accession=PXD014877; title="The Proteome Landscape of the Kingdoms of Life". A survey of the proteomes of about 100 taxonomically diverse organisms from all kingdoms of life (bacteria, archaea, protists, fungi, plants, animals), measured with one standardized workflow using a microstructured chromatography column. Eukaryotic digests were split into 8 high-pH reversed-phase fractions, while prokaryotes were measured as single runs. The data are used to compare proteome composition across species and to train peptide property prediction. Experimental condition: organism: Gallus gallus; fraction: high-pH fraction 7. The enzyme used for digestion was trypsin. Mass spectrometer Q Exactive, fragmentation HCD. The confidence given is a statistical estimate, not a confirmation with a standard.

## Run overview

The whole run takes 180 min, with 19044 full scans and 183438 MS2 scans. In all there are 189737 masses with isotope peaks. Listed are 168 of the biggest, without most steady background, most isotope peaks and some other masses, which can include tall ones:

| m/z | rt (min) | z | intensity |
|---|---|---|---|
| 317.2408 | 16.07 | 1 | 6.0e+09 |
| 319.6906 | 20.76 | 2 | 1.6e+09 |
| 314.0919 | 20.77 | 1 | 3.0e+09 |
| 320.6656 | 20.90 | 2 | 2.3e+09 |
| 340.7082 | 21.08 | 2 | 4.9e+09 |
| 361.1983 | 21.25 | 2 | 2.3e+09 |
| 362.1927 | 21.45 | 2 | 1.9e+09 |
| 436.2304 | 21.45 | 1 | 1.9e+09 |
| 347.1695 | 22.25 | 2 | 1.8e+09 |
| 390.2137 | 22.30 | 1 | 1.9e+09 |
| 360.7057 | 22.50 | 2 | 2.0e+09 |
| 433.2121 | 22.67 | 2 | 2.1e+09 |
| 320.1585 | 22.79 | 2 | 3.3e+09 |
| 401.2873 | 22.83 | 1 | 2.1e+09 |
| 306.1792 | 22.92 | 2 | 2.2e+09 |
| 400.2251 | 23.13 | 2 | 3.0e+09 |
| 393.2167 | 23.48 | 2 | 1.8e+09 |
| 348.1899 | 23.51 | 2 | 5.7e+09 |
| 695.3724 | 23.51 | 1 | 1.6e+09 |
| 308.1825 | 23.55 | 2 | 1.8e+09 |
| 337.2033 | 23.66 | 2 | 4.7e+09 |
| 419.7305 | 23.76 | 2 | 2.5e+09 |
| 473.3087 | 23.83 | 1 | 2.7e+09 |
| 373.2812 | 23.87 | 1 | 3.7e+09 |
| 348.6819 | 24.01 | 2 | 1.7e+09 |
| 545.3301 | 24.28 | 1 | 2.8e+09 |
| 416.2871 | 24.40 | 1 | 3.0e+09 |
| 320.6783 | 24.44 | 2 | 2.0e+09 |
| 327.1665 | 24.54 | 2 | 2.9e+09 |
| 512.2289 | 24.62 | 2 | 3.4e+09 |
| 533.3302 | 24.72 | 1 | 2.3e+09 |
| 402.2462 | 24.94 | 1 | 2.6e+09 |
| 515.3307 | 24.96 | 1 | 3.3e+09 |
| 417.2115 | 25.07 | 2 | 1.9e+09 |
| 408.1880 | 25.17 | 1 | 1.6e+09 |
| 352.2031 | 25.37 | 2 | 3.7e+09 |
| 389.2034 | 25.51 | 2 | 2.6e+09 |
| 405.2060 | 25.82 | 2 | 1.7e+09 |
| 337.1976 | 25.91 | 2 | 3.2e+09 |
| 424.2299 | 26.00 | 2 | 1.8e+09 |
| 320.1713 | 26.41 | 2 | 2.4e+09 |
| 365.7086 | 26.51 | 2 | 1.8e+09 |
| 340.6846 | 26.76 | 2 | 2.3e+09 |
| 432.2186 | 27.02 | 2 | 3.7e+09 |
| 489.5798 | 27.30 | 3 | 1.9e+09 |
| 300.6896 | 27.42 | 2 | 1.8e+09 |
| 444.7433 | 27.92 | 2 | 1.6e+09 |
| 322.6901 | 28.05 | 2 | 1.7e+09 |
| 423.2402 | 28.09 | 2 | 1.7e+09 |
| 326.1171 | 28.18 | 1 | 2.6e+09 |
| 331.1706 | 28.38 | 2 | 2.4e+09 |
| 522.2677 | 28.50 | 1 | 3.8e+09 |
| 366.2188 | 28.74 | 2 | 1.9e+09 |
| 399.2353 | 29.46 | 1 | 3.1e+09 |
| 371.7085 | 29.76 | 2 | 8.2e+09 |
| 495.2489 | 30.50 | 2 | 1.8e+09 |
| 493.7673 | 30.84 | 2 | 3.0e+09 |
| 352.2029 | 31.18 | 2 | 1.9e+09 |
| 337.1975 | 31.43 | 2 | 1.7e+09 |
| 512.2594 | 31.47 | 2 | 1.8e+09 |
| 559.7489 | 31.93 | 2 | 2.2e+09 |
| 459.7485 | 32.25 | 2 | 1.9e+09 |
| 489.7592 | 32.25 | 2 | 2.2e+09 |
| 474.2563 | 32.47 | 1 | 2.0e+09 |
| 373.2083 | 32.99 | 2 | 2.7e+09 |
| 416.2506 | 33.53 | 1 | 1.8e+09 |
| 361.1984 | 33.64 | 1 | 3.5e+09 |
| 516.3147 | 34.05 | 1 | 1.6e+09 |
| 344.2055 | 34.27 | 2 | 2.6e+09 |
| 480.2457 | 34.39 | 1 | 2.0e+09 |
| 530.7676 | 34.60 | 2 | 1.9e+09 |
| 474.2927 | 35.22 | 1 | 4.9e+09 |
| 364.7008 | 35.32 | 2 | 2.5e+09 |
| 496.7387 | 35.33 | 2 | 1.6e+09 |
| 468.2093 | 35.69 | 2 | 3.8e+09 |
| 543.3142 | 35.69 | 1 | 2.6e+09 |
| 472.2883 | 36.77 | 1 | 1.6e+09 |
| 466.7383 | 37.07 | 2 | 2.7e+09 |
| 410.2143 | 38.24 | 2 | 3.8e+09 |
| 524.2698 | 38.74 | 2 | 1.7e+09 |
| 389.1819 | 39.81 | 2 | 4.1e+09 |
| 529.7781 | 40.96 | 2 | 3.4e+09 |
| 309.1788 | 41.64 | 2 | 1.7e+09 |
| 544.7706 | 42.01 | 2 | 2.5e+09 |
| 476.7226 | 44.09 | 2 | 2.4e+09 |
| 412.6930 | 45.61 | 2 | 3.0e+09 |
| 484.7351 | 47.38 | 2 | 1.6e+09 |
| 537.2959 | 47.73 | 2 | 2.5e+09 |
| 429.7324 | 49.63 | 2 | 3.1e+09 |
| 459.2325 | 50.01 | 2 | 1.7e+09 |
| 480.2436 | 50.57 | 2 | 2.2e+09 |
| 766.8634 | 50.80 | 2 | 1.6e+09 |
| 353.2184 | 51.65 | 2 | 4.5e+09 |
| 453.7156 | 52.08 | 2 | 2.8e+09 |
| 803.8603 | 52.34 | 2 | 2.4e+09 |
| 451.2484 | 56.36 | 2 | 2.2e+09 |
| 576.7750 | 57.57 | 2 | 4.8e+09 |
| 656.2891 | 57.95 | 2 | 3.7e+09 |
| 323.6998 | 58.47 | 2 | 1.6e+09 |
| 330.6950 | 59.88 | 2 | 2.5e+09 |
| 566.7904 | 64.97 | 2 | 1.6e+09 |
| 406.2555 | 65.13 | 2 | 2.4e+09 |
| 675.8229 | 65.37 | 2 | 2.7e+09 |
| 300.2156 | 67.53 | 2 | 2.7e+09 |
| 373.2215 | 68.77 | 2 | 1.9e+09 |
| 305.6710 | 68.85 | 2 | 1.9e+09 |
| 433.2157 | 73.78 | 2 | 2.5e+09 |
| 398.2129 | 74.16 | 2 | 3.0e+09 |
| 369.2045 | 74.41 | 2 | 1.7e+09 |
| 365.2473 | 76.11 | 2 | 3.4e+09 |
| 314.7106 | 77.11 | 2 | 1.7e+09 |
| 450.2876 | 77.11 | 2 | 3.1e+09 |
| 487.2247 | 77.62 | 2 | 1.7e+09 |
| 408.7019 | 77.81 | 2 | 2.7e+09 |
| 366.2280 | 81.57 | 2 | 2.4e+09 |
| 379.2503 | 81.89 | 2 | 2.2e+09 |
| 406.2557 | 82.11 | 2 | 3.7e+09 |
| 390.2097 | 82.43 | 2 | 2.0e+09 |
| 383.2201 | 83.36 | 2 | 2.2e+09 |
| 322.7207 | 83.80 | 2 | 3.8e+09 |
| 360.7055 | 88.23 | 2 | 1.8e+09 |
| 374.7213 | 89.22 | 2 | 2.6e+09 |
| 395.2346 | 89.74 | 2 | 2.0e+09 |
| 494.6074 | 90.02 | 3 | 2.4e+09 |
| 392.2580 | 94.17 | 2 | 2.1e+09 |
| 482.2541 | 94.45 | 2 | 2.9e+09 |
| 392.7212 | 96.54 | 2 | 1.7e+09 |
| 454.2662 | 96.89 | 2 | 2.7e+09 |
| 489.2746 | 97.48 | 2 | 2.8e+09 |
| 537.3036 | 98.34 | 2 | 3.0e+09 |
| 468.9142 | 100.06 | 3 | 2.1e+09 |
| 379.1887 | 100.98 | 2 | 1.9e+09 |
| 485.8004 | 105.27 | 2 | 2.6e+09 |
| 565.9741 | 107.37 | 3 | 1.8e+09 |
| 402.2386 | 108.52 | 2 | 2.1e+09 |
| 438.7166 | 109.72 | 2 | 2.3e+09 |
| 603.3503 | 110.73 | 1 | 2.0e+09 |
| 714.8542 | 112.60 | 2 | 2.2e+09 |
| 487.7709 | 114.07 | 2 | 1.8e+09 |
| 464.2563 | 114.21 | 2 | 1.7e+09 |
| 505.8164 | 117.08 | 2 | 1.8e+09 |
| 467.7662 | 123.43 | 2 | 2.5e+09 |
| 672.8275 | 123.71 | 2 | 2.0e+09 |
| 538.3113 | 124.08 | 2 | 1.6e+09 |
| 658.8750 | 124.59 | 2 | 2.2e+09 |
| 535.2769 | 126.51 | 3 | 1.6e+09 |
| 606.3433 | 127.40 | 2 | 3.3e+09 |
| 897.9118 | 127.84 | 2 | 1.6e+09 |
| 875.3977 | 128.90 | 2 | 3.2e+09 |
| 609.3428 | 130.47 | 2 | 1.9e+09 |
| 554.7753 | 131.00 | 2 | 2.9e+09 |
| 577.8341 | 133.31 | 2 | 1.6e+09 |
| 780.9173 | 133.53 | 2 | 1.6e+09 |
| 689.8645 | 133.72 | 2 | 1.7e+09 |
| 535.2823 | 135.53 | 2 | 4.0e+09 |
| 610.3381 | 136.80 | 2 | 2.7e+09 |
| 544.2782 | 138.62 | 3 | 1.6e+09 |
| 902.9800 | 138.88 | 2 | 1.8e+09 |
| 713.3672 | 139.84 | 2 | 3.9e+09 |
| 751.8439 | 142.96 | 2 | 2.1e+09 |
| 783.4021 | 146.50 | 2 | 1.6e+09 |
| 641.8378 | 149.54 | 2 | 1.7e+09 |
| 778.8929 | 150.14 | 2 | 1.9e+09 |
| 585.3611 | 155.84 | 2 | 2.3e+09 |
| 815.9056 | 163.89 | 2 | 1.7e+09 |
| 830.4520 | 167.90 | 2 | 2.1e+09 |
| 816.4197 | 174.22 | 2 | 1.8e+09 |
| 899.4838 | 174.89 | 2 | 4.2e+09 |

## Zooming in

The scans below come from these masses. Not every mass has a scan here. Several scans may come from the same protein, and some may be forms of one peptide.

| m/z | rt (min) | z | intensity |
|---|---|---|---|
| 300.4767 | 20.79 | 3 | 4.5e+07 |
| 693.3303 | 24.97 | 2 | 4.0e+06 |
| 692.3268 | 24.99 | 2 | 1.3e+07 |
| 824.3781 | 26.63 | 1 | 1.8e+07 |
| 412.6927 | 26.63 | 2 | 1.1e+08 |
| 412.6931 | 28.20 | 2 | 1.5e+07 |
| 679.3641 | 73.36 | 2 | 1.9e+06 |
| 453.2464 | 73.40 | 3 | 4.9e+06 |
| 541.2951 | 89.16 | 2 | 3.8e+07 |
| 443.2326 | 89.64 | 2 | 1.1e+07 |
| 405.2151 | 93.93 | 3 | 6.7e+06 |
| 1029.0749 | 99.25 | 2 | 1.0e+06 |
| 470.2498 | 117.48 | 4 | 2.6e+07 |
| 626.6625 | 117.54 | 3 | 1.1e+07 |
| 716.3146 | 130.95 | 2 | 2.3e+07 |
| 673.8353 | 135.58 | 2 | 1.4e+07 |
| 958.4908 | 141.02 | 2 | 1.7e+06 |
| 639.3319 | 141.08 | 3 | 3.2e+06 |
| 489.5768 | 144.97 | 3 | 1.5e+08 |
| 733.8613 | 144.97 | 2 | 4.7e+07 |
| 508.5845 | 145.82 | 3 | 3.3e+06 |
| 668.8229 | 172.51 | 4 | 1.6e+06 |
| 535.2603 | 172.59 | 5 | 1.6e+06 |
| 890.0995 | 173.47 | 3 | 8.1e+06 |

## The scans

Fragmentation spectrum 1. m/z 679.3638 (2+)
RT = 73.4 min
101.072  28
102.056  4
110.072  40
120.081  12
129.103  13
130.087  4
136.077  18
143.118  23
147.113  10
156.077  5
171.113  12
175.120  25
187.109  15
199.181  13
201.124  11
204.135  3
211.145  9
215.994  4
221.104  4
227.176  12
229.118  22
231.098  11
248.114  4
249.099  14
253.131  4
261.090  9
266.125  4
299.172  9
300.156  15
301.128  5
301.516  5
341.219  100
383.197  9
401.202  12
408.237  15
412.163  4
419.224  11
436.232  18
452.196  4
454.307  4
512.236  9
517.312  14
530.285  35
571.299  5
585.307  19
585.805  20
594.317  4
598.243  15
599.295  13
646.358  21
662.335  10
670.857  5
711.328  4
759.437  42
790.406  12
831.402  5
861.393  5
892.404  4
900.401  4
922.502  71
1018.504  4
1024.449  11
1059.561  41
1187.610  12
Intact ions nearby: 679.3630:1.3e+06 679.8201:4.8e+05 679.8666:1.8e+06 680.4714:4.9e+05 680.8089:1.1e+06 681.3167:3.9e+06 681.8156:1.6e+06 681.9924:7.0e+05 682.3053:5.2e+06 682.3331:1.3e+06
Fragment matches: 175.120 -> y1+, 517.312 -> y4+, 646.358 -> y5+, 759.437 -> y6+, 922.502 -> y7+, 1059.561 -> y8+, 530.285 -> y8++, 1187.610 -> y9+, 594.317 -> y9++, 171.113 -> b2+, 299.172 -> b3+, 436.232 -> b4+, 599.295 -> b5+, 585.307 -> y9-H2O++, 585.805 -> y9-NH3++, 143.118 -> a2+, 408.237 -> a4+, 571.299 -> a5+, 670.857 -> prec-NH3++, 231.098 -> internal-ET, 266.125 -> internal-QH, 301.128 -> internal-HY, 101.072 -> immonium Q, 102.056 -> immonium E, 110.072 -> immonium H, 136.077 -> immonium Y
Putative peptide: AVQHYIETLQR, very high
Source protein: Tyrosine-protein phosphatase non-receptor type 11 (PTPN11, Q90687)

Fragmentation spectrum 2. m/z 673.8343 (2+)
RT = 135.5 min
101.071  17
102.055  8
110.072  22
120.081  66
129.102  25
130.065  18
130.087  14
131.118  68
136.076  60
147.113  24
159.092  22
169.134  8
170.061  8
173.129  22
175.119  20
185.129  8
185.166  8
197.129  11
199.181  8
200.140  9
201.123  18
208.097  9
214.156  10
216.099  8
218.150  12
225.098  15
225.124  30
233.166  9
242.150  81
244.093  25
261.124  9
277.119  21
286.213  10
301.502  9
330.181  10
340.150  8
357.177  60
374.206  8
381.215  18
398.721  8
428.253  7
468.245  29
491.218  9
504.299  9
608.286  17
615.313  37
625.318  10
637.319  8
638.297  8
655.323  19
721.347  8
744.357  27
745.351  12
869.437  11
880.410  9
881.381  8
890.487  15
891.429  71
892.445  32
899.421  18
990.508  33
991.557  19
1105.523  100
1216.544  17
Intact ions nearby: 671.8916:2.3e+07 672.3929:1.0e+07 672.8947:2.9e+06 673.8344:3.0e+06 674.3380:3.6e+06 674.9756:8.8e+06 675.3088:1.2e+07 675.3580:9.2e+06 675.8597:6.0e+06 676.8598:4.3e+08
Fragment matches: 147.113 -> y1+, 218.150 -> y2+, 381.215 -> y3+, 468.245 -> y4+, 615.313 -> y5+, 744.357 -> y6+, 891.429 -> y7+, 1105.523 -> y9+, 242.150 -> b2+, 357.177 -> b3+, 129.102 -> y1-H2O+, 130.087 -> y1-NH3+, 200.140 -> y2-H2O+, 201.123 -> y2-NH3+, 1216.544 -> y10-NH3+, 608.286 -> y10-H2O++, 225.124 -> b2-NH3+, 340.150 -> b3-NH3+, 214.156 -> a2+, 216.099 -> internal-QD-CO, 244.093 -> internal-QD, 277.119 -> internal-FE, 491.218 -> internal-DVFE, 101.071 -> immonium Q, 102.055 -> immonium E, 120.081 -> immonium F, 136.076 -> immonium Y
Putative peptide: LQDVFEFSYAK, very high
Source protein: Bromodomain-containing protein 2 (BRD2, A0A8V0XJ66)

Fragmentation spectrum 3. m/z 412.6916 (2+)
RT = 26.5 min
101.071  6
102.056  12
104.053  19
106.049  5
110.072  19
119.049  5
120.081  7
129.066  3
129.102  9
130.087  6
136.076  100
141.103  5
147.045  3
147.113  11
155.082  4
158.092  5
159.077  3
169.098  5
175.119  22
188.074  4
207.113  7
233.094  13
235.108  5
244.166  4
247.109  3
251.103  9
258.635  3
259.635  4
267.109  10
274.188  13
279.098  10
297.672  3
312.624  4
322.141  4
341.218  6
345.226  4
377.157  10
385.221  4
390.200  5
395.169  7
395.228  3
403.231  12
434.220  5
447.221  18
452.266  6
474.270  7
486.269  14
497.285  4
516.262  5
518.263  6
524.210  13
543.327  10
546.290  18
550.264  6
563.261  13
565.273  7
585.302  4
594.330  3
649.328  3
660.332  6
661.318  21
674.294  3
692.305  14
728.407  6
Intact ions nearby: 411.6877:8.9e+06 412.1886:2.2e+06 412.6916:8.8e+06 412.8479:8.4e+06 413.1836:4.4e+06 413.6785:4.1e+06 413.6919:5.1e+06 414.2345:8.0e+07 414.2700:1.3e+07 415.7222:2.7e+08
Fragment matches: 147.113 -> y1+, 390.200 -> y4+, 447.221 -> y5+, 546.290 -> y6+, 661.318 -> y7+, 279.098 -> b2+, 129.102 -> y1-H2O+, 130.087 -> y1-NH3+, 251.103 -> a2+, 102.056 -> immonium E, 136.076 -> immonium Y
Putative peptide: YDVGGGEK, high
Source protein: Tyrosine-protein phosphatase non-receptor type 11 (PTPN11, Q90687)

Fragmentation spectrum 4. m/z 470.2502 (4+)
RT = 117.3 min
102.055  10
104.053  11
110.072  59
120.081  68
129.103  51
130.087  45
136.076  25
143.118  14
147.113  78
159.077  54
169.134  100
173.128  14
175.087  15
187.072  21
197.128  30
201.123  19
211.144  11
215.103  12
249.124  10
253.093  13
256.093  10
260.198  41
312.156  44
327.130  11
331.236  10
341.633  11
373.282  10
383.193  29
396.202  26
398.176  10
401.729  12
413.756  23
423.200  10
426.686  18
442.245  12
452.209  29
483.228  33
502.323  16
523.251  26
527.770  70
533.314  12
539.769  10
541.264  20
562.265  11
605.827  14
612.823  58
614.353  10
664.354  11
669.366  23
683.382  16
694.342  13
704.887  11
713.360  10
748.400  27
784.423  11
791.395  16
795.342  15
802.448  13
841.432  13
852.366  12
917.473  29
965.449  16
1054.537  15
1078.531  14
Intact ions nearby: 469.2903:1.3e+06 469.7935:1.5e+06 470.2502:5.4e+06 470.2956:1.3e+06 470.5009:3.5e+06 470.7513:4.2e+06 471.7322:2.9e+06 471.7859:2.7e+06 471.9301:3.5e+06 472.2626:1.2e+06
Fragment matches: 147.113 -> y1+, 260.198 -> y2+, 373.282 -> y3+, 502.323 -> y4+, 802.448 -> y6+, 401.729 -> y6++, 917.473 -> y7+, 1054.537 -> y8+, 527.770 -> y8++, 612.823 -> y10++, 669.366 -> y11++, 704.887 -> y12++, 748.400 -> y13++, 841.432 -> y15++, 197.128 -> b2+, 312.156 -> b3+, 383.193 -> b4+, 541.264 -> b6+, 129.103 -> y1-H2O+, 130.087 -> y1-NH3+, 523.251 -> b6-H2O+, 169.134 -> a2+, 159.077 -> internal-AS, 187.072 -> internal-DA, 215.103 -> internal-VD, 253.093 -> internal-HD, 423.200 -> internal-GLHD, 102.055 -> immonium E, 110.072 -> immonium H, 136.076 -> immonium Y
Putative peptide: PVDASALGLHDYHEIIK, very high
Source protein: Bromodomain-containing protein 2 (BRD2, A0A8V0XJ66)

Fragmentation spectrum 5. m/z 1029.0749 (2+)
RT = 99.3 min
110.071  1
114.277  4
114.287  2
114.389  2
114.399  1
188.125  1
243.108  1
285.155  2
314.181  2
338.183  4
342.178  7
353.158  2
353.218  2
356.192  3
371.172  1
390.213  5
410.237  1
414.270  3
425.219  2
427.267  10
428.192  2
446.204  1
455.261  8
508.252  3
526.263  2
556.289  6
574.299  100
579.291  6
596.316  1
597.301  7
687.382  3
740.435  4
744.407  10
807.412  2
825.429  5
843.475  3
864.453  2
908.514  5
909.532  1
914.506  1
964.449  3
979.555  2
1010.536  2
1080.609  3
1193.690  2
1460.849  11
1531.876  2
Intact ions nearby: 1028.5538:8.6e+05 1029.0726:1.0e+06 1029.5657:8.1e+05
Fragment matches: 414.270 -> y4+, 740.435 -> y7+, 908.514 -> y9+, 979.555 -> y10+, 1080.609 -> y11+, 1193.690 -> y12+, 1460.849 -> y15+, 1531.876 -> y16+, 338.183 -> b3+, 425.219 -> b4+, 526.263 -> b5+, 597.301 -> b6+, 864.453 -> b9+, 508.252 -> b5-H2O+, 579.291 -> b6-H2O+, 110.071 -> immonium H
Putative peptide: SLHSTAPAVLTAPAPTQPVAK, very high
Source protein: Bromodomain-containing protein 2 (BRD2, A0A8V0XJ66)

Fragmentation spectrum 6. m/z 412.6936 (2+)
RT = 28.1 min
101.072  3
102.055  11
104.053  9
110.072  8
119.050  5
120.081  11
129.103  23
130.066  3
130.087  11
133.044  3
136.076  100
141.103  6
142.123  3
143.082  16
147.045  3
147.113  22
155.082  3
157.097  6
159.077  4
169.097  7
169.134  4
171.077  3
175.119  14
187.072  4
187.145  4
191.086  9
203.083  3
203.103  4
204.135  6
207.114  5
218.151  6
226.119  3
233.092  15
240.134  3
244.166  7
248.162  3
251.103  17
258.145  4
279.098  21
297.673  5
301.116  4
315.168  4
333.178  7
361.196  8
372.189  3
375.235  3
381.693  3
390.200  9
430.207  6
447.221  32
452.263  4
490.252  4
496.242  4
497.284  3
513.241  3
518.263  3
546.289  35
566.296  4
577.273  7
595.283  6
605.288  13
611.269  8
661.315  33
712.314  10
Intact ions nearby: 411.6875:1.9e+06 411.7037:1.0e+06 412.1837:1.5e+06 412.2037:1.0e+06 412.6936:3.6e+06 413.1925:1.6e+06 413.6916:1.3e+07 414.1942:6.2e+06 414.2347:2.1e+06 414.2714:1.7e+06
The same precursor as scan 3, but 2 min later. Recurring here: that scan's b2+, y1+, y4+, y5+, y6+ and y7+.
Fragment matches: 147.113 -> y1+, 333.178 -> y3+, 390.200 -> y4+, 447.221 -> y5+, 546.289 -> y6+, 661.315 -> y7+, 279.098 -> b2+, 129.103 -> y1-H2O+, 130.087 -> y1-NH3+, 258.145 -> y2-H2O+, 315.168 -> y3-H2O+, 372.189 -> y4-H2O+, 251.103 -> a2+, 157.097 -> internal-VG, 159.077 -> internal-GE-CO, 187.072 -> internal-GE, 301.116 -> internal-GGGE, 102.055 -> immonium E, 136.076 -> immonium Y
Putative peptide: YDVGGGEK, high
Source protein: Tyrosine-protein phosphatase non-receptor type 11 (PTPN11, Q90687)

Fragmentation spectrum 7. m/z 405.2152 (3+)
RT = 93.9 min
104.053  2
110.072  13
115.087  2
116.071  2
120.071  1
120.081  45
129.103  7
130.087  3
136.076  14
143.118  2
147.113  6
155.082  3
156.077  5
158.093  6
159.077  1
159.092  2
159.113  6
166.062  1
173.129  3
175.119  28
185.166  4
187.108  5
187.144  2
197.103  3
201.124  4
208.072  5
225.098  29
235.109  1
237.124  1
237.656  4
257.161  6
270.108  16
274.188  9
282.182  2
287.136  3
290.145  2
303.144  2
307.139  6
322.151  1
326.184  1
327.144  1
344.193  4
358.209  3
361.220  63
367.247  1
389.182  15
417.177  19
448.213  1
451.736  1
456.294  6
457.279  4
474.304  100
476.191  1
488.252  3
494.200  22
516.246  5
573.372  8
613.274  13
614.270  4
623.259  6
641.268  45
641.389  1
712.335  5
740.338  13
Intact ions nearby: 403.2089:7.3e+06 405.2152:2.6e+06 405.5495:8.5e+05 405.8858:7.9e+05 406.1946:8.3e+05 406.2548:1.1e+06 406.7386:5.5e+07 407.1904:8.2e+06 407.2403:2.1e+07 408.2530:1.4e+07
Fragment matches: 175.119 -> y1+, 274.188 -> y2+, 361.220 -> y3+, 474.304 -> y4+, 237.656 -> y4++, 573.372 -> y5+, 225.098 -> b2+, 322.151 -> b3+, 494.200 -> b5+, 641.268 -> b6+, 740.338 -> b7+, 158.093 -> y1-NH3+, 257.161 -> y2-NH3+, 344.193 -> y3-NH3+, 456.294 -> y4-H2O+, 457.279 -> y4-NH3+, 476.191 -> b5-H2O+, 623.259 -> b6-H2O+, 197.103 -> a2+, 613.274 -> a6+, 155.082 -> internal-PG, 159.113 -> internal-SV-CO, 173.129 -> internal-LS-CO, 187.108 -> internal-SV, 201.124 -> internal-LS, 270.108 -> internal-PGD, 417.177 -> internal-PGDF, 516.246 -> internal-PGDFV, 110.072 -> immonium H, 120.081 -> immonium F
Putative peptide: SHPGDFVLSVR, very high
Source protein: Tyrosine-protein phosphatase non-receptor type 11 (PTPN11, Q90687)

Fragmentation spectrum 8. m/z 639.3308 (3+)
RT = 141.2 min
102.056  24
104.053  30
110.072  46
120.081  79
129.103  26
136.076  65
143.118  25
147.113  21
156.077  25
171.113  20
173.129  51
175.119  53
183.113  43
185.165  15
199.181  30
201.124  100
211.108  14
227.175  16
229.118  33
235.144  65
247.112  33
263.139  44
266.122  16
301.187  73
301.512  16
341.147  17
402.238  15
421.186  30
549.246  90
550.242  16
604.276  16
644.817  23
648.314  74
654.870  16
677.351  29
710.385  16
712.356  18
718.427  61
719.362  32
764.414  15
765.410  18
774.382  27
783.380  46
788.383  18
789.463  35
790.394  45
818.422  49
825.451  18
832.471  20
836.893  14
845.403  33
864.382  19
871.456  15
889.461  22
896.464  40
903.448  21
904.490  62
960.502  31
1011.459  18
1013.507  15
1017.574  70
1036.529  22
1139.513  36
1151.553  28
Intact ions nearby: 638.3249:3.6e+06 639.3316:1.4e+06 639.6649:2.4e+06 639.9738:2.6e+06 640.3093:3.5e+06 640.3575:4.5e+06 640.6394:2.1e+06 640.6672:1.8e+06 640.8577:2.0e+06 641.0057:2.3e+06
Fragment matches: 147.113 -> y1+, 301.187 -> y3+, 402.238 -> y4+, 719.362 -> y7+, 790.394 -> y8+, 960.502 -> y10+, 845.403 -> y18++, 227.175 -> b2+, 712.356 -> b8+, 825.451 -> b9+, 1013.507 -> b11+, 129.103 -> y1-H2O+, 836.893 -> y18-NH3++, 199.181 -> a2+, 102.056 -> immonium E, 104.053 -> immonium M
Putative peptide: ILGEGNAGLMGLATESTPGK, very high
Source protein: Bromodomain-containing protein 2 (BRD2, A0A8V0XJ66)

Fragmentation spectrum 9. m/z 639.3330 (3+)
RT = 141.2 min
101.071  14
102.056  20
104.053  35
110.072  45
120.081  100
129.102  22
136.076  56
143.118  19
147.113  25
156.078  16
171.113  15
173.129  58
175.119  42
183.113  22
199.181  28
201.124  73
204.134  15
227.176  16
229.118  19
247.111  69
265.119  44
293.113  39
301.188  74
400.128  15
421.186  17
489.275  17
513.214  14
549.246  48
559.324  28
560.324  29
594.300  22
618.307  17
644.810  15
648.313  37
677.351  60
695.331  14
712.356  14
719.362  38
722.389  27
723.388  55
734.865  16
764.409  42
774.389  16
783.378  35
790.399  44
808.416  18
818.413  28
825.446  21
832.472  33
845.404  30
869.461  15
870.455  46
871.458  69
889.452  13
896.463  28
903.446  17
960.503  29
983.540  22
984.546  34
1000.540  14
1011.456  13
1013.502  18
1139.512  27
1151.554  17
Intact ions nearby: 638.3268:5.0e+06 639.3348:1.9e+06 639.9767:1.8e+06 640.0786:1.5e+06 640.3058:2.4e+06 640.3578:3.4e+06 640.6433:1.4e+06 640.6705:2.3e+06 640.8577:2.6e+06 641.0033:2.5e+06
Same precursor as scan 8 and at about the same time. Recurring here: scan 8's b9+, b11+, y1+, y3+, y7+, y8+, y10+ and y18++.
Fragment matches: 147.113 -> y1+, 204.134 -> y2+, 301.188 -> y3+, 489.275 -> y5+, 618.307 -> y6+, 719.362 -> y7+, 790.399 -> y8+, 960.503 -> y10+, 845.404 -> y18++, 227.176 -> b2+, 712.356 -> b8+, 825.446 -> b9+, 1013.502 -> b11+, 129.102 -> y1-H2O+, 594.300 -> y12-NH3++, 695.331 -> b8-NH3+, 808.416 -> b9-NH3+, 199.181 -> a2+, 102.056 -> immonium E, 104.053 -> immonium M
Putative peptide: ILGEGNAGLMGLATESTPGK, very high
Source protein: Bromodomain-containing protein 2 (BRD2, A0A8V0XJ66)

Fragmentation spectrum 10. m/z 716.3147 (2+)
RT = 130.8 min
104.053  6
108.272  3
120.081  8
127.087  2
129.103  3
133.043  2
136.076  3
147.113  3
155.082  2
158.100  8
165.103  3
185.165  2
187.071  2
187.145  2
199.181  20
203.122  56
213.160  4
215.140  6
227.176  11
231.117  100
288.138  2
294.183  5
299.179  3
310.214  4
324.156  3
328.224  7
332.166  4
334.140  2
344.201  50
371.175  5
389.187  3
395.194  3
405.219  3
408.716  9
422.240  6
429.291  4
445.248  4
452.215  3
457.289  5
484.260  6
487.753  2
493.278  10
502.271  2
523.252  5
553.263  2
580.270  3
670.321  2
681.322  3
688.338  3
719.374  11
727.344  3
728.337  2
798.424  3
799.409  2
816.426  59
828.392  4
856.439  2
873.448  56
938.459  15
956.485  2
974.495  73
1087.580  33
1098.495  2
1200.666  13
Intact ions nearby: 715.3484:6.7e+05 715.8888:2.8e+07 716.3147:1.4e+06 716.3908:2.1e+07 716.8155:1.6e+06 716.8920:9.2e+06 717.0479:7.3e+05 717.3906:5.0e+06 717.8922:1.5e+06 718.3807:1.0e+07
Fragment matches: no ion series assigned
Putative peptide: none found
A peptide near this m/z would explain some peaks: MVIITGPPEAQFK (2+, m/z 715.89): 147.113 -> y1+, 231.117 -> b2+, 294.183 -> y2+, 344.201 -> b3+, 422.240 -> y3+, 493.278 -> y4+, 719.374 -> y6+, 816.426 -> y7+, 873.448 -> y8+, 974.495 -> y9+, 1087.580 -> y10+, 1200.666 -> y11+

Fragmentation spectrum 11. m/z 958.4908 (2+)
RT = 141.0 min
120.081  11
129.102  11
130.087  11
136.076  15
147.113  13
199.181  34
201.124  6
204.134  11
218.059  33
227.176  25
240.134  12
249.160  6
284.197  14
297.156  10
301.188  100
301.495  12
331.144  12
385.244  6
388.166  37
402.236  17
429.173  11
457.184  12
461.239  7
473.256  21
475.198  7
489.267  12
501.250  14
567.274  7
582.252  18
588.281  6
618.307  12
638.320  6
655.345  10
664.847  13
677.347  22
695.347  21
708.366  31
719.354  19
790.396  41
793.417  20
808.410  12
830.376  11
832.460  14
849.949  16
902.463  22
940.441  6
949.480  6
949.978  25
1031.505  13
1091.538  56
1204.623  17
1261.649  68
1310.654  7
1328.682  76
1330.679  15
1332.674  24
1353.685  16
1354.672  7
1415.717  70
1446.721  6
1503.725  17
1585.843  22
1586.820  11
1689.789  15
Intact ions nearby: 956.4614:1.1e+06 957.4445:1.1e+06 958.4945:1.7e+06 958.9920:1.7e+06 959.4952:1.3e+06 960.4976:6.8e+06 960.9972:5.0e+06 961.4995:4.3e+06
Same neutral mass as scan 8, in a different charge state and at about the same time. The peaks in common include scan 8's b2+, y1+, y3+, y4+, y7+ and y8+.
Fragment matches: 147.113 -> y1+, 204.134 -> y2+, 301.188 -> y3+, 402.236 -> y4+, 489.267 -> y5+, 618.307 -> y6+, 719.354 -> y7+, 790.396 -> y8+, 1091.538 -> y11+, 1204.623 -> y12+, 1261.649 -> y13+, 1332.674 -> y14+, 1446.721 -> y15+, 1503.725 -> y16+, 1689.789 -> y18+, 227.176 -> b2+, 284.197 -> b3+, 655.345 -> b7+, 129.102 -> y1-H2O+, 130.087 -> y1-NH3+, 567.274 -> b6-NH3+, 638.320 -> b7-NH3+, 695.347 -> b8-NH3+, 808.410 -> b9-NH3+, 199.181 -> a2+, 949.480 -> prec-H2O++, 949.978 -> prec-NH3++
Putative peptide: ILGEGNAGLMGLATESTPGK, very high
Source protein: Bromodomain-containing protein 2 (BRD2, A0A8V0XJ66)

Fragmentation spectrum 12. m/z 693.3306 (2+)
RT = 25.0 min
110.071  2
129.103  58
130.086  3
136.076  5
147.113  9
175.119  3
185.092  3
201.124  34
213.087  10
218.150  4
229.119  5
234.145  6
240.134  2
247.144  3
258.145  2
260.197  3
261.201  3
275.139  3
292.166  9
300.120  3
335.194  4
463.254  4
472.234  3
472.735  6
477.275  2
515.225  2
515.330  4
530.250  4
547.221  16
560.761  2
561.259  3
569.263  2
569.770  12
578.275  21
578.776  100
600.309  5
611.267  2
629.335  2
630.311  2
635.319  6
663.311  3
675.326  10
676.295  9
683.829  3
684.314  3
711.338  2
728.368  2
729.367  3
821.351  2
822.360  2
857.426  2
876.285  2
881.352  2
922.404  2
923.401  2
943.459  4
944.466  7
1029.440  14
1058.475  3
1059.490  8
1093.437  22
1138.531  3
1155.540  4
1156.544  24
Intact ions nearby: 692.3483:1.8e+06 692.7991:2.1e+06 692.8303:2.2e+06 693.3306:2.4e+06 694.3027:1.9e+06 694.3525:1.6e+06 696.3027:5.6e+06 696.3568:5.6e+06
Fragment matches: 147.113 -> y1+, 234.145 -> y2+, 335.194 -> y3+, 463.254 -> y4+, 600.309 -> y5+, 728.368 -> y6+, 943.459 -> y8+, 472.234 -> y8++, 1058.475 -> y9+, 1155.540 -> y10+, 578.275 -> y10++, 229.119 -> b2+, 129.103 -> y1-H2O+, 130.086 -> y1-NH3+, 711.338 -> y6-NH3+, 569.263 -> y10-H2O++, 201.124 -> a2+, 300.120 -> internal-PDS, 110.071 -> immonium H, 472.735 -> y8++ 13C, 569.770 -> y10-H2O++ 13C, 578.776 -> y10++ 13C, 729.367 -> y6+ 13C, 944.466 -> y8+ 13C, 1156.544 -> y10+ 13C
Putative peptide: DLPDSQQHQTSK via the M+2 peak, very high
Source protein: Bromodomain-containing protein 2 (BRD2, A0A8V0XJ66)

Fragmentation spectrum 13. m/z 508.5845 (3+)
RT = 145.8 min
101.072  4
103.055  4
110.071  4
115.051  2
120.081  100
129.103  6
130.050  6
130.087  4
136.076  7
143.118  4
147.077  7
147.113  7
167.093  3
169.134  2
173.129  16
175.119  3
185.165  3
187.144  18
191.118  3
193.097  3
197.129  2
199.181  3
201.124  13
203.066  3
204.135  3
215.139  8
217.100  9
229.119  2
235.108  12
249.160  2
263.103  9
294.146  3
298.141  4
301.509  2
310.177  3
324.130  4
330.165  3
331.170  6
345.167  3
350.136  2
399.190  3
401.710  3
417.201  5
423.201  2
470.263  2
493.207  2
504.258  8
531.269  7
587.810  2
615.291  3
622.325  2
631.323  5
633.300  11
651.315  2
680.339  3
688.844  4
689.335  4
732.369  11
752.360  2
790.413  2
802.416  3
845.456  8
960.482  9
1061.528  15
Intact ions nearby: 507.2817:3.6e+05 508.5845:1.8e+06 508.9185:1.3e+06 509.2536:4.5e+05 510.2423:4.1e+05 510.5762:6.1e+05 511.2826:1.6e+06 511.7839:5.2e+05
Fragment matches: 147.113 -> y1+, 310.177 -> y2+, 504.258 -> y3+, 633.300 -> y4+, 732.369 -> y5+, 845.456 -> y6+, 960.482 -> y7+, 1061.528 -> y8+, 531.269 -> y8++, 587.810 -> y9++, 631.323 -> y10++, 688.844 -> y11++, 263.103 -> b2+, 350.136 -> b3+, 129.103 -> y1-H2O+, 130.087 -> y1-NH3+, 147.077 -> y2-NH3++, 615.291 -> y4-H2O+, 622.325 -> y10-H2O++, 235.108 -> a2+, 173.129 -> internal-SL-CO, 187.144 -> internal-LT-CO, 197.129 -> internal-LT-H2O, 201.124 -> internal-SL, 203.066 -> internal-DS, 215.139 -> internal-LT, 229.119 -> internal-DL, 324.130 -> internal-EH[+57.0215], 330.165 -> internal-LTD, 417.201 -> internal-DSLT, 423.201 -> internal-VEH[+57.0215], 110.071 -> immonium H, 120.081 -> immonium F, 136.076 -> immonium Y
Putative peptide: FDSLTDLVEH[+57.0215]YK, high
Source protein: Tyrosine-protein phosphatase non-receptor type 11 (PTPN11, Q90687)

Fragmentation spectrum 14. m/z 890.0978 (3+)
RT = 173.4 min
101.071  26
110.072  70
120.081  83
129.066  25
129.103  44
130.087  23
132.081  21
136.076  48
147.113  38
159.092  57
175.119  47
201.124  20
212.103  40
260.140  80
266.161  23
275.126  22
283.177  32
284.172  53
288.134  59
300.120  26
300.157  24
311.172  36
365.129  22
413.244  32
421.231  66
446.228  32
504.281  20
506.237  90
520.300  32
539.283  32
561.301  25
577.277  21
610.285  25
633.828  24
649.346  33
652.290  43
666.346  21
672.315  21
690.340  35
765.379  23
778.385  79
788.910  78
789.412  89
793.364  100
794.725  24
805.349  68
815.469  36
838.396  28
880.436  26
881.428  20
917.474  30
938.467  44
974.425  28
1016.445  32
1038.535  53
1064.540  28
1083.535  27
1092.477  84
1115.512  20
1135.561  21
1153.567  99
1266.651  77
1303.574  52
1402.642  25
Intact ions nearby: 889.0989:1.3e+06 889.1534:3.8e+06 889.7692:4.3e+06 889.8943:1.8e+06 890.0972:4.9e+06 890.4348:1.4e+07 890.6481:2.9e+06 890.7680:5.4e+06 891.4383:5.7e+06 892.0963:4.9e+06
Fragment matches: 147.113 -> y1+, 284.172 -> y2+, 421.231 -> y3+, 520.300 -> y4+, 649.346 -> y5+, 778.385 -> y6+, 1038.535 -> y8+, 1153.567 -> y9+, 1266.651 -> y10+, 633.828 -> y10++, 788.910 -> y14++, 938.467 -> y17++, 288.134 -> b2+, 793.364 -> b7+, 1092.477 -> b10+, 1303.574 -> b13+, 652.290 -> b13++, 1402.642 -> b14+, 129.103 -> y1-H2O+, 130.087 -> y1-NH3+, 266.161 -> y2-H2O+, 1135.561 -> y9-H2O+, 881.428 -> y16-NH3++, 260.140 -> a2+, 212.103 -> internal-PGG, 275.126 -> internal-HH, 300.120 -> internal-PSD, 311.172 -> internal-PGGV, 506.237 -> internal-PDHGV, 539.283 -> internal-PGGVLD, 110.072 -> immonium H, 120.081 -> immonium F, 159.092 -> immonium W, 789.412 -> y14++ 13C
Putative peptide: TWPDHGVPSDPGGVLDFLEEVHHK, very high
Source protein: Tyrosine-protein phosphatase non-receptor type 11 (PTPN11, Q90687)

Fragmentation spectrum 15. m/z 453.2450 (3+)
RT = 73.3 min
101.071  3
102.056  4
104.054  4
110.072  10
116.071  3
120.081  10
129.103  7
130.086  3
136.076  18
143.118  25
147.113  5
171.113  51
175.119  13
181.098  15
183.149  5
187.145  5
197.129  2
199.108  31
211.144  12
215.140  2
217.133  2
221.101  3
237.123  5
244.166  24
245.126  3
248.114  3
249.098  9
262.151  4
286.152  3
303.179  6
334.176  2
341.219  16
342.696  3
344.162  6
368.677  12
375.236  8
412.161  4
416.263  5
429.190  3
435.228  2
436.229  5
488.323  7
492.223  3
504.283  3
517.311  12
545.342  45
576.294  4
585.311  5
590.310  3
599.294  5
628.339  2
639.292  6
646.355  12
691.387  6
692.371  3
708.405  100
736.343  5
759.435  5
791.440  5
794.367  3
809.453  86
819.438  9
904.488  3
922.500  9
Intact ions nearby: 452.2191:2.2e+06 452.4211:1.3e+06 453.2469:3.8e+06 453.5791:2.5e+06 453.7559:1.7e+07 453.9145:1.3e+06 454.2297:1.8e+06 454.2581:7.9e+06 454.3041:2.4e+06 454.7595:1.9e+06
The same neutral mass as scan 1, at another charge and at about the same time. Shared peaks include that scan's b2+, b4+, b5+, y1+, y4+, y5+, y6+ and y7+.
Fragment matches: 175.119 -> y1+, 303.179 -> y2+, 416.263 -> y3+, 517.311 -> y4+, 646.355 -> y5+, 759.435 -> y6+, 922.500 -> y7+, 171.113 -> b2+, 436.229 -> b4+, 599.294 -> b5+, 286.152 -> y2-NH3+, 628.339 -> y5-H2O+, 904.488 -> y7-H2O+, 585.311 -> y9-H2O++, 143.118 -> a2+, 429.190 -> internal-QHY, 101.071 -> immonium Q, 102.056 -> immonium E, 110.072 -> immonium H, 136.076 -> immonium Y
Putative peptide: AVQHYIETLQR, very high
Source protein: Tyrosine-protein phosphatase non-receptor type 11 (PTPN11, Q90687)

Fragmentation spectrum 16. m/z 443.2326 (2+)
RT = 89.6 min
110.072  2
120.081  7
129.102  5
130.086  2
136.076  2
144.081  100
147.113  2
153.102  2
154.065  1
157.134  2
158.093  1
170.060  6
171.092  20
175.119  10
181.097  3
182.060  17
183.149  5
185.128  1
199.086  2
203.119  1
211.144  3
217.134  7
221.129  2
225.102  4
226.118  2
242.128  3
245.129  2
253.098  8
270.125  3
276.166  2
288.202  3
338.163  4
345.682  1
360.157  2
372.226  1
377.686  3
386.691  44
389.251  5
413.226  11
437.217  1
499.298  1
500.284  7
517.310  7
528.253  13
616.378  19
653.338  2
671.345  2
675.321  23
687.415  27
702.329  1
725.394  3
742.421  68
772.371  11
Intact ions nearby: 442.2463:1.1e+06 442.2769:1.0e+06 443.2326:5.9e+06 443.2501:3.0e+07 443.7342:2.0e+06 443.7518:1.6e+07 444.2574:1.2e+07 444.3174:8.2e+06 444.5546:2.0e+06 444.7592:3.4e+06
Fragment matches: 175.119 -> y1+, 276.166 -> y2+, 413.226 -> y3+, 528.253 -> y4+, 675.321 -> y5+, 338.163 -> y5++, 772.371 -> y6+, 386.691 -> y6++, 211.144 -> b2+, 158.093 -> y1-NH3+, 377.686 -> y6-H2O++, 183.149 -> a2+, 360.157 -> internal-PFD, 110.072 -> immonium H, 120.081 -> immonium F
Putative peptide: LPFDHTR, very high
Source protein: Tyrosine-protein phosphatase non-receptor type 11 (PTPN11, Q90687)

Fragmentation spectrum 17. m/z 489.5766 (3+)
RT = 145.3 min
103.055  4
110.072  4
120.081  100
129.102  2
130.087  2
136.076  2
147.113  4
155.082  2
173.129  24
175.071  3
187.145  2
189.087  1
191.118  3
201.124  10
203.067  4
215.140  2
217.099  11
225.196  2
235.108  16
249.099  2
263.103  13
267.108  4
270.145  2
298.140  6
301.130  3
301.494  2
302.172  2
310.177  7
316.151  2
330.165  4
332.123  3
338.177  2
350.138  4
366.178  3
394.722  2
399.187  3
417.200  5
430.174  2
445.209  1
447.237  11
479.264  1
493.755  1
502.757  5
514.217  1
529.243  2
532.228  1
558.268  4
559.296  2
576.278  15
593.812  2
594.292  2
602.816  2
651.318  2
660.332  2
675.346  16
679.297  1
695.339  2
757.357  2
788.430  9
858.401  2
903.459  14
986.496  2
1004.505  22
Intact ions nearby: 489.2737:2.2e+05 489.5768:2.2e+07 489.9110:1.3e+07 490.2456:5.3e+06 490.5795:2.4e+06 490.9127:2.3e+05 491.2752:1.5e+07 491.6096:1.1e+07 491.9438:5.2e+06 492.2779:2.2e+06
Relative to scan 13, this peptide measures about 57.02 Da lighter. Shared peaks include that scan's b2+, b3+, y1+ and y2+. Shifted by that mass: scan 13's y3+ to 447.237, y4+ to 576.278, y5+ to 675.346, y6+ to 788.430, y7+ to 903.459.
Fragment matches: 147.113 -> y1+, 310.177 -> y2+, 447.237 -> y3+, 576.278 -> y4+, 675.346 -> y5+, 338.177 -> y5++, 788.430 -> y6+, 394.722 -> y6++, 903.459 -> y7+, 1004.505 -> y8+, 502.757 -> y8++, 559.296 -> y9++, 602.816 -> y10++, 660.332 -> y11++, 263.103 -> b2+, 350.138 -> b3+, 679.297 -> b6+, 129.102 -> y1-H2O+, 130.087 -> y1-NH3+, 558.268 -> y4-H2O+, 986.496 -> y8-H2O+, 493.755 -> y8-H2O++, 593.812 -> y10-H2O++, 651.318 -> y11-H2O++, 332.123 -> b3-H2O+, 445.209 -> b4-H2O+, 235.108 -> a2+, 173.129 -> internal-SL-CO, 175.071 -> internal-DS-CO, 187.145 -> internal-LT-CO, 201.124 -> internal-SL, 203.067 -> internal-DS, 215.140 -> internal-LT, 249.099 -> internal-EH-H2O, 267.108 -> internal-EH, 298.140 -> internal-DSL-H2O, 301.130 -> internal-HY, 302.172 -> internal-SLT, 316.151 -> internal-DSL, 330.165 -> internal-LTD, 366.178 -> internal-VEH, 417.200 -> internal-DSLT, 430.174 -> internal-EHY, 479.264 -> internal-LVEH, 529.243 -> internal-VEHY, 110.072 -> immonium H, 120.081 -> immonium F, 136.076 -> immonium Y
Putative peptide: FDSLTDLVEHYK, very high
Source protein: Tyrosine-protein phosphatase non-receptor type 11 (PTPN11, Q90687)

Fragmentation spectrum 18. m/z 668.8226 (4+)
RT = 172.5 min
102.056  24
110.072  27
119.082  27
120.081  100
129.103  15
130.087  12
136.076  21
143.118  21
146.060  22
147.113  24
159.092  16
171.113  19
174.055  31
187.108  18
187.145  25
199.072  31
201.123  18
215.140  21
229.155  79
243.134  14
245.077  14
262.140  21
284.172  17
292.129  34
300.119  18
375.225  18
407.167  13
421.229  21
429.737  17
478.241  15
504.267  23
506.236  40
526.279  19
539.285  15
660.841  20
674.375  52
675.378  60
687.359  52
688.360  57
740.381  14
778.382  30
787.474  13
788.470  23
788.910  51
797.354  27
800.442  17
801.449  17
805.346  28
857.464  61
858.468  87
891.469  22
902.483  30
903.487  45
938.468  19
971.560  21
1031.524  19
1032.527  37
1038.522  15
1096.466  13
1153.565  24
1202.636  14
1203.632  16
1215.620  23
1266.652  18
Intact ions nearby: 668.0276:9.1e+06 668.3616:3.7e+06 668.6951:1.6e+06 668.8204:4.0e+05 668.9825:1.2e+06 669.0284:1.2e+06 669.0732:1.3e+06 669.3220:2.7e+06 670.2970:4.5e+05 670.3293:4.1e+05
Relative to scan 14, this peptide measures about 3.99 Da heavier. The peaks in common include scan 14's y2+, y3+, y6+, y8+, y9+, y10+, y14++ and y17++. Moved by the same mass: scan 14's b2+ to 292.129, b7+ to 797.354, b10+ to 1096.466.
Fragment matches: 147.113 -> y1+, 284.172 -> y2+, 421.229 -> y3+, 778.382 -> y6+, 891.469 -> y7+, 1038.522 -> y8+, 1153.565 -> y9+, 1266.652 -> y10+, 740.381 -> y13++, 788.910 -> y14++, 526.279 -> y14+++, 938.468 -> y17++, 292.129 -> b2+, 797.354 -> b7+, 1096.466 -> b10+, 129.103 -> y1-H2O+, 130.087 -> y1-NH3+, 300.119 -> internal-PSD, 407.167 -> internal-PDHG, 506.236 -> internal-PDHGV, 539.285 -> internal-PGGVLD, 102.056 -> immonium E, 110.072 -> immonium H, 120.081 -> immonium F, 159.092 -> immonium W
Putative peptide: TW[+3.9949]PDHGVPSDPGGVLDFLEEVHHK, high
Source protein: Tyrosine-protein phosphatase non-receptor type 11 (PTPN11, Q90687)

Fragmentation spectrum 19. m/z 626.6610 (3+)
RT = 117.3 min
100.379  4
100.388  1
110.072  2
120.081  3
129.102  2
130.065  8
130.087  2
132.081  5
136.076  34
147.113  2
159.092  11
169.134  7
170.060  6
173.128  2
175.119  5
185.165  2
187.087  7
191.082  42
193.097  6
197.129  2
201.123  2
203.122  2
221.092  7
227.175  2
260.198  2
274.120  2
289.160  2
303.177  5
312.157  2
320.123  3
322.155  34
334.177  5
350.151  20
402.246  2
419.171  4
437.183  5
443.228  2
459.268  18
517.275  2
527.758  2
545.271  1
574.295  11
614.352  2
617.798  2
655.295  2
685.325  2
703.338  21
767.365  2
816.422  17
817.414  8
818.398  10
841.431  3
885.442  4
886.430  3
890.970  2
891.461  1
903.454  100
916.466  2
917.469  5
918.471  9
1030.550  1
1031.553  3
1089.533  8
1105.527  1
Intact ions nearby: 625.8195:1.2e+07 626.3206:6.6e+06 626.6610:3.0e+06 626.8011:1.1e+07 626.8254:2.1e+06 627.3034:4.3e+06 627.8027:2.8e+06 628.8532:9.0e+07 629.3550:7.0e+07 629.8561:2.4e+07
The same neutral mass as scan 4, in a different charge state and at about the same time. The peaks in common include scan 4's b2+, b3+, y1+, y2+, y7+ and y15++.
Fragment matches: 147.113 -> y1+, 260.198 -> y2+, 917.469 -> y7+, 841.431 -> y15++, 890.970 -> y16++, 197.129 -> b2+, 312.157 -> b3+, 129.102 -> y1-H2O+, 130.087 -> y1-NH3+, 169.134 -> a2+, 110.072 -> immonium H, 136.076 -> immonium Y
Putative peptide: PVDASALGLHDYHEIIK, low
Source protein: Bromodomain-containing protein 2 (BRD2, A0A8V0XJ66), if the peptide is right

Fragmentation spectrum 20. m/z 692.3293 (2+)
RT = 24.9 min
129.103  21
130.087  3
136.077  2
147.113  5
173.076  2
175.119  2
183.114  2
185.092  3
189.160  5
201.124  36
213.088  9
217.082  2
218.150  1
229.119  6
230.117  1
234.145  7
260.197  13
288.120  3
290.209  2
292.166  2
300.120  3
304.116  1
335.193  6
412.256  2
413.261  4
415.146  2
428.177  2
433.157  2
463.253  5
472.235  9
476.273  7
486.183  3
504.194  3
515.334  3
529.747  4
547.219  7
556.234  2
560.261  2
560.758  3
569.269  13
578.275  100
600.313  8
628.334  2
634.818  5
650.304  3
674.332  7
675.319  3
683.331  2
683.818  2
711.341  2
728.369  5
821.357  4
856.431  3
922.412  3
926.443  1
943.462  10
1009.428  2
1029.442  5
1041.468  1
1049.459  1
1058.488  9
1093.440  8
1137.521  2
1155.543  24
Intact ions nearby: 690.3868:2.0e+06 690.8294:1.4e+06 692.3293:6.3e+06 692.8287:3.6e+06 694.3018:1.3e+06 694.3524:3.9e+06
Fragment matches: 147.113 -> y1+, 234.145 -> y2+, 335.193 -> y3+, 463.253 -> y4+, 600.313 -> y5+, 728.369 -> y6+, 856.431 -> y7+, 943.462 -> y8+, 472.235 -> y8++, 1058.488 -> y9+, 529.747 -> y9++, 1155.543 -> y10+, 578.275 -> y10++, 634.818 -> y11++, 229.119 -> b2+, 1049.459 -> b9+, 129.103 -> y1-H2O+, 130.087 -> y1-NH3+, 711.341 -> y6-NH3+, 926.443 -> y8-NH3+, 1041.468 -> y9-NH3+, 1137.521 -> y10-H2O+, 569.269 -> y10-H2O++, 201.124 -> a2+, 683.331 -> prec-H2O++, 683.818 -> prec-NH3++, 185.092 -> internal-PD-CO, 213.088 -> internal-PD, 300.120 -> internal-PDS, 428.177 -> internal-PDSQ, 556.234 -> internal-PDSQQ
Putative peptide: DLPDSQQHQTSK, very high
Source protein: Bromodomain-containing protein 2 (BRD2, A0A8V0XJ66)

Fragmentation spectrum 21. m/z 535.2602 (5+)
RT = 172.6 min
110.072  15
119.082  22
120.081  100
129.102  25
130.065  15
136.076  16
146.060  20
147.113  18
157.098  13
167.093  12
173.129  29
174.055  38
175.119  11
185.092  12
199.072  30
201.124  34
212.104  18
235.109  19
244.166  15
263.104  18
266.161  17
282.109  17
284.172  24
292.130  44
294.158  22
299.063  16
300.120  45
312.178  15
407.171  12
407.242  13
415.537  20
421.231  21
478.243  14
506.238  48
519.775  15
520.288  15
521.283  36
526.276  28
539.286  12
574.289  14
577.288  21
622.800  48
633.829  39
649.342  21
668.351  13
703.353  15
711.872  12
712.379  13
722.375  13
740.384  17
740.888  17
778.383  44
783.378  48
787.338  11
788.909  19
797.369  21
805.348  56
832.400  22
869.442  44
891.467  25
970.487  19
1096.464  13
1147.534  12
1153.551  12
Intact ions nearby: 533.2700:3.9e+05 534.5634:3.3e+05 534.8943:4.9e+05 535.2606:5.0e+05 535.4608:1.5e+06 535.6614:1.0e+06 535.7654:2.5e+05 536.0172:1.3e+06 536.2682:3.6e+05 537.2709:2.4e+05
The same neutral mass as scan 18, at another charge and at about the same time. Recurring here: that scan's y1+, y2+, y3+, y6+, y7+, y13++, y14++ and y14+++.
Fragment matches: 147.113 -> y1+, 284.172 -> y2+, 421.231 -> y3+, 649.342 -> y5+, 778.383 -> y6+, 891.467 -> y7+, 519.775 -> y8++, 577.288 -> y9++, 633.829 -> y10++, 711.872 -> y12++, 740.384 -> y13++, 788.909 -> y14++, 526.276 -> y14+++, 292.130 -> b2+, 1096.464 -> b10+, 129.102 -> y1-H2O+, 266.161 -> y2-H2O+, 703.353 -> y12-NH3++, 212.104 -> internal-PGG, 282.109 -> internal-PSD-H2O, 294.158 -> internal-HGV, 300.120 -> internal-PSD, 407.171 -> internal-PDHG, 506.238 -> internal-PDHGV, 539.286 -> internal-PGGVLD, 110.072 -> immonium H, 120.081 -> immonium F, 712.379 -> y12++ 13C, 740.888 -> y13++ 13C
Putative peptide: TW[+3.9949]PDHGVPSDPGGVLDFLEEVHHK, high
Source protein: Tyrosine-protein phosphatase non-receptor type 11 (PTPN11, Q90687)

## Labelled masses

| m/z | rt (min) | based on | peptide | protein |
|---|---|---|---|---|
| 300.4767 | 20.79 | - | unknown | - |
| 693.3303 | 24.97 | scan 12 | DLPDSQQHQTSK via the M+2 peak | BRD2 |
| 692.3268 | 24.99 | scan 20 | DLPDSQQHQTSK | BRD2 |
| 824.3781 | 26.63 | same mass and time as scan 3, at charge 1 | YDVGGGEK | PTPN11 |
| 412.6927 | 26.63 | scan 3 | YDVGGGEK | PTPN11 |
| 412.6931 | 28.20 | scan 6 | YDVGGGEK | PTPN11 |
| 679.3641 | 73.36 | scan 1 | AVQHYIETLQR | PTPN11 |
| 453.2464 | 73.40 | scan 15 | AVQHYIETLQR | PTPN11 |
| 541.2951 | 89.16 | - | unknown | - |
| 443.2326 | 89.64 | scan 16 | LPFDHTR | PTPN11 |
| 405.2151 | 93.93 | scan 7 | SHPGDFVLSVR | PTPN11 |
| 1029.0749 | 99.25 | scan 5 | SLHSTAPAVLTAPAPTQPVAK | BRD2 |
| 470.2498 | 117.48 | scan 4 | PVDASALGLHDYHEIIK | BRD2 |
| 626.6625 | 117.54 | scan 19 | PVDASALGLHDYHEIIK (uncertain) | BRD2, if the peptide is right |
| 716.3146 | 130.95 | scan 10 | unknown | - |
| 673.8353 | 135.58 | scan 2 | LQDVFEFSYAK | BRD2 |
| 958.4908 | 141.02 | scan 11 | ILGEGNAGLMGLATESTPGK | BRD2 |
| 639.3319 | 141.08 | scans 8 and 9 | ILGEGNAGLMGLATESTPGK | BRD2 |
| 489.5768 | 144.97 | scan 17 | FDSLTDLVEHYK | PTPN11 |
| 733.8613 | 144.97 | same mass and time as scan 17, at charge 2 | FDSLTDLVEHYK | PTPN11 |
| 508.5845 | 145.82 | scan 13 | FDSLTDLVEH[+57.0215]YK | PTPN11 |
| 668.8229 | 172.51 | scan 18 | TW[+3.9949]PDHGVPSDPGGVLDFLEEVHHK | PTPN11 |
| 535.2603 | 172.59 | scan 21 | TW[+3.9949]PDHGVPSDPGGVLDFLEEVHHK | PTPN11 |
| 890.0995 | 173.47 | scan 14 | TWPDHGVPSDPGGVLDFLEEVHHK | PTPN11 |

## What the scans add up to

- Scans 1, 3, 6, 7, 13, 14, 15, 16, 17, 18 and 21: 6 peptides of Tyrosine-protein phosphatase non-receptor type 11 (PTPN11, Q90687). These scans cover residues 142-152, 179-198, 283-289, 422-445 and 517-527 of its 593 residues.
- Scans 2, 4, 5, 8, 9, 11, 12 and 20: 5 peptides of Bromodomain-containing protein 2 (BRD2, A0A8V0XJ66). These scans cover residues 11-30, 253-273, 328-339, 372-388 and 439-449 of its 766 residues. Scan 19 may belong here too.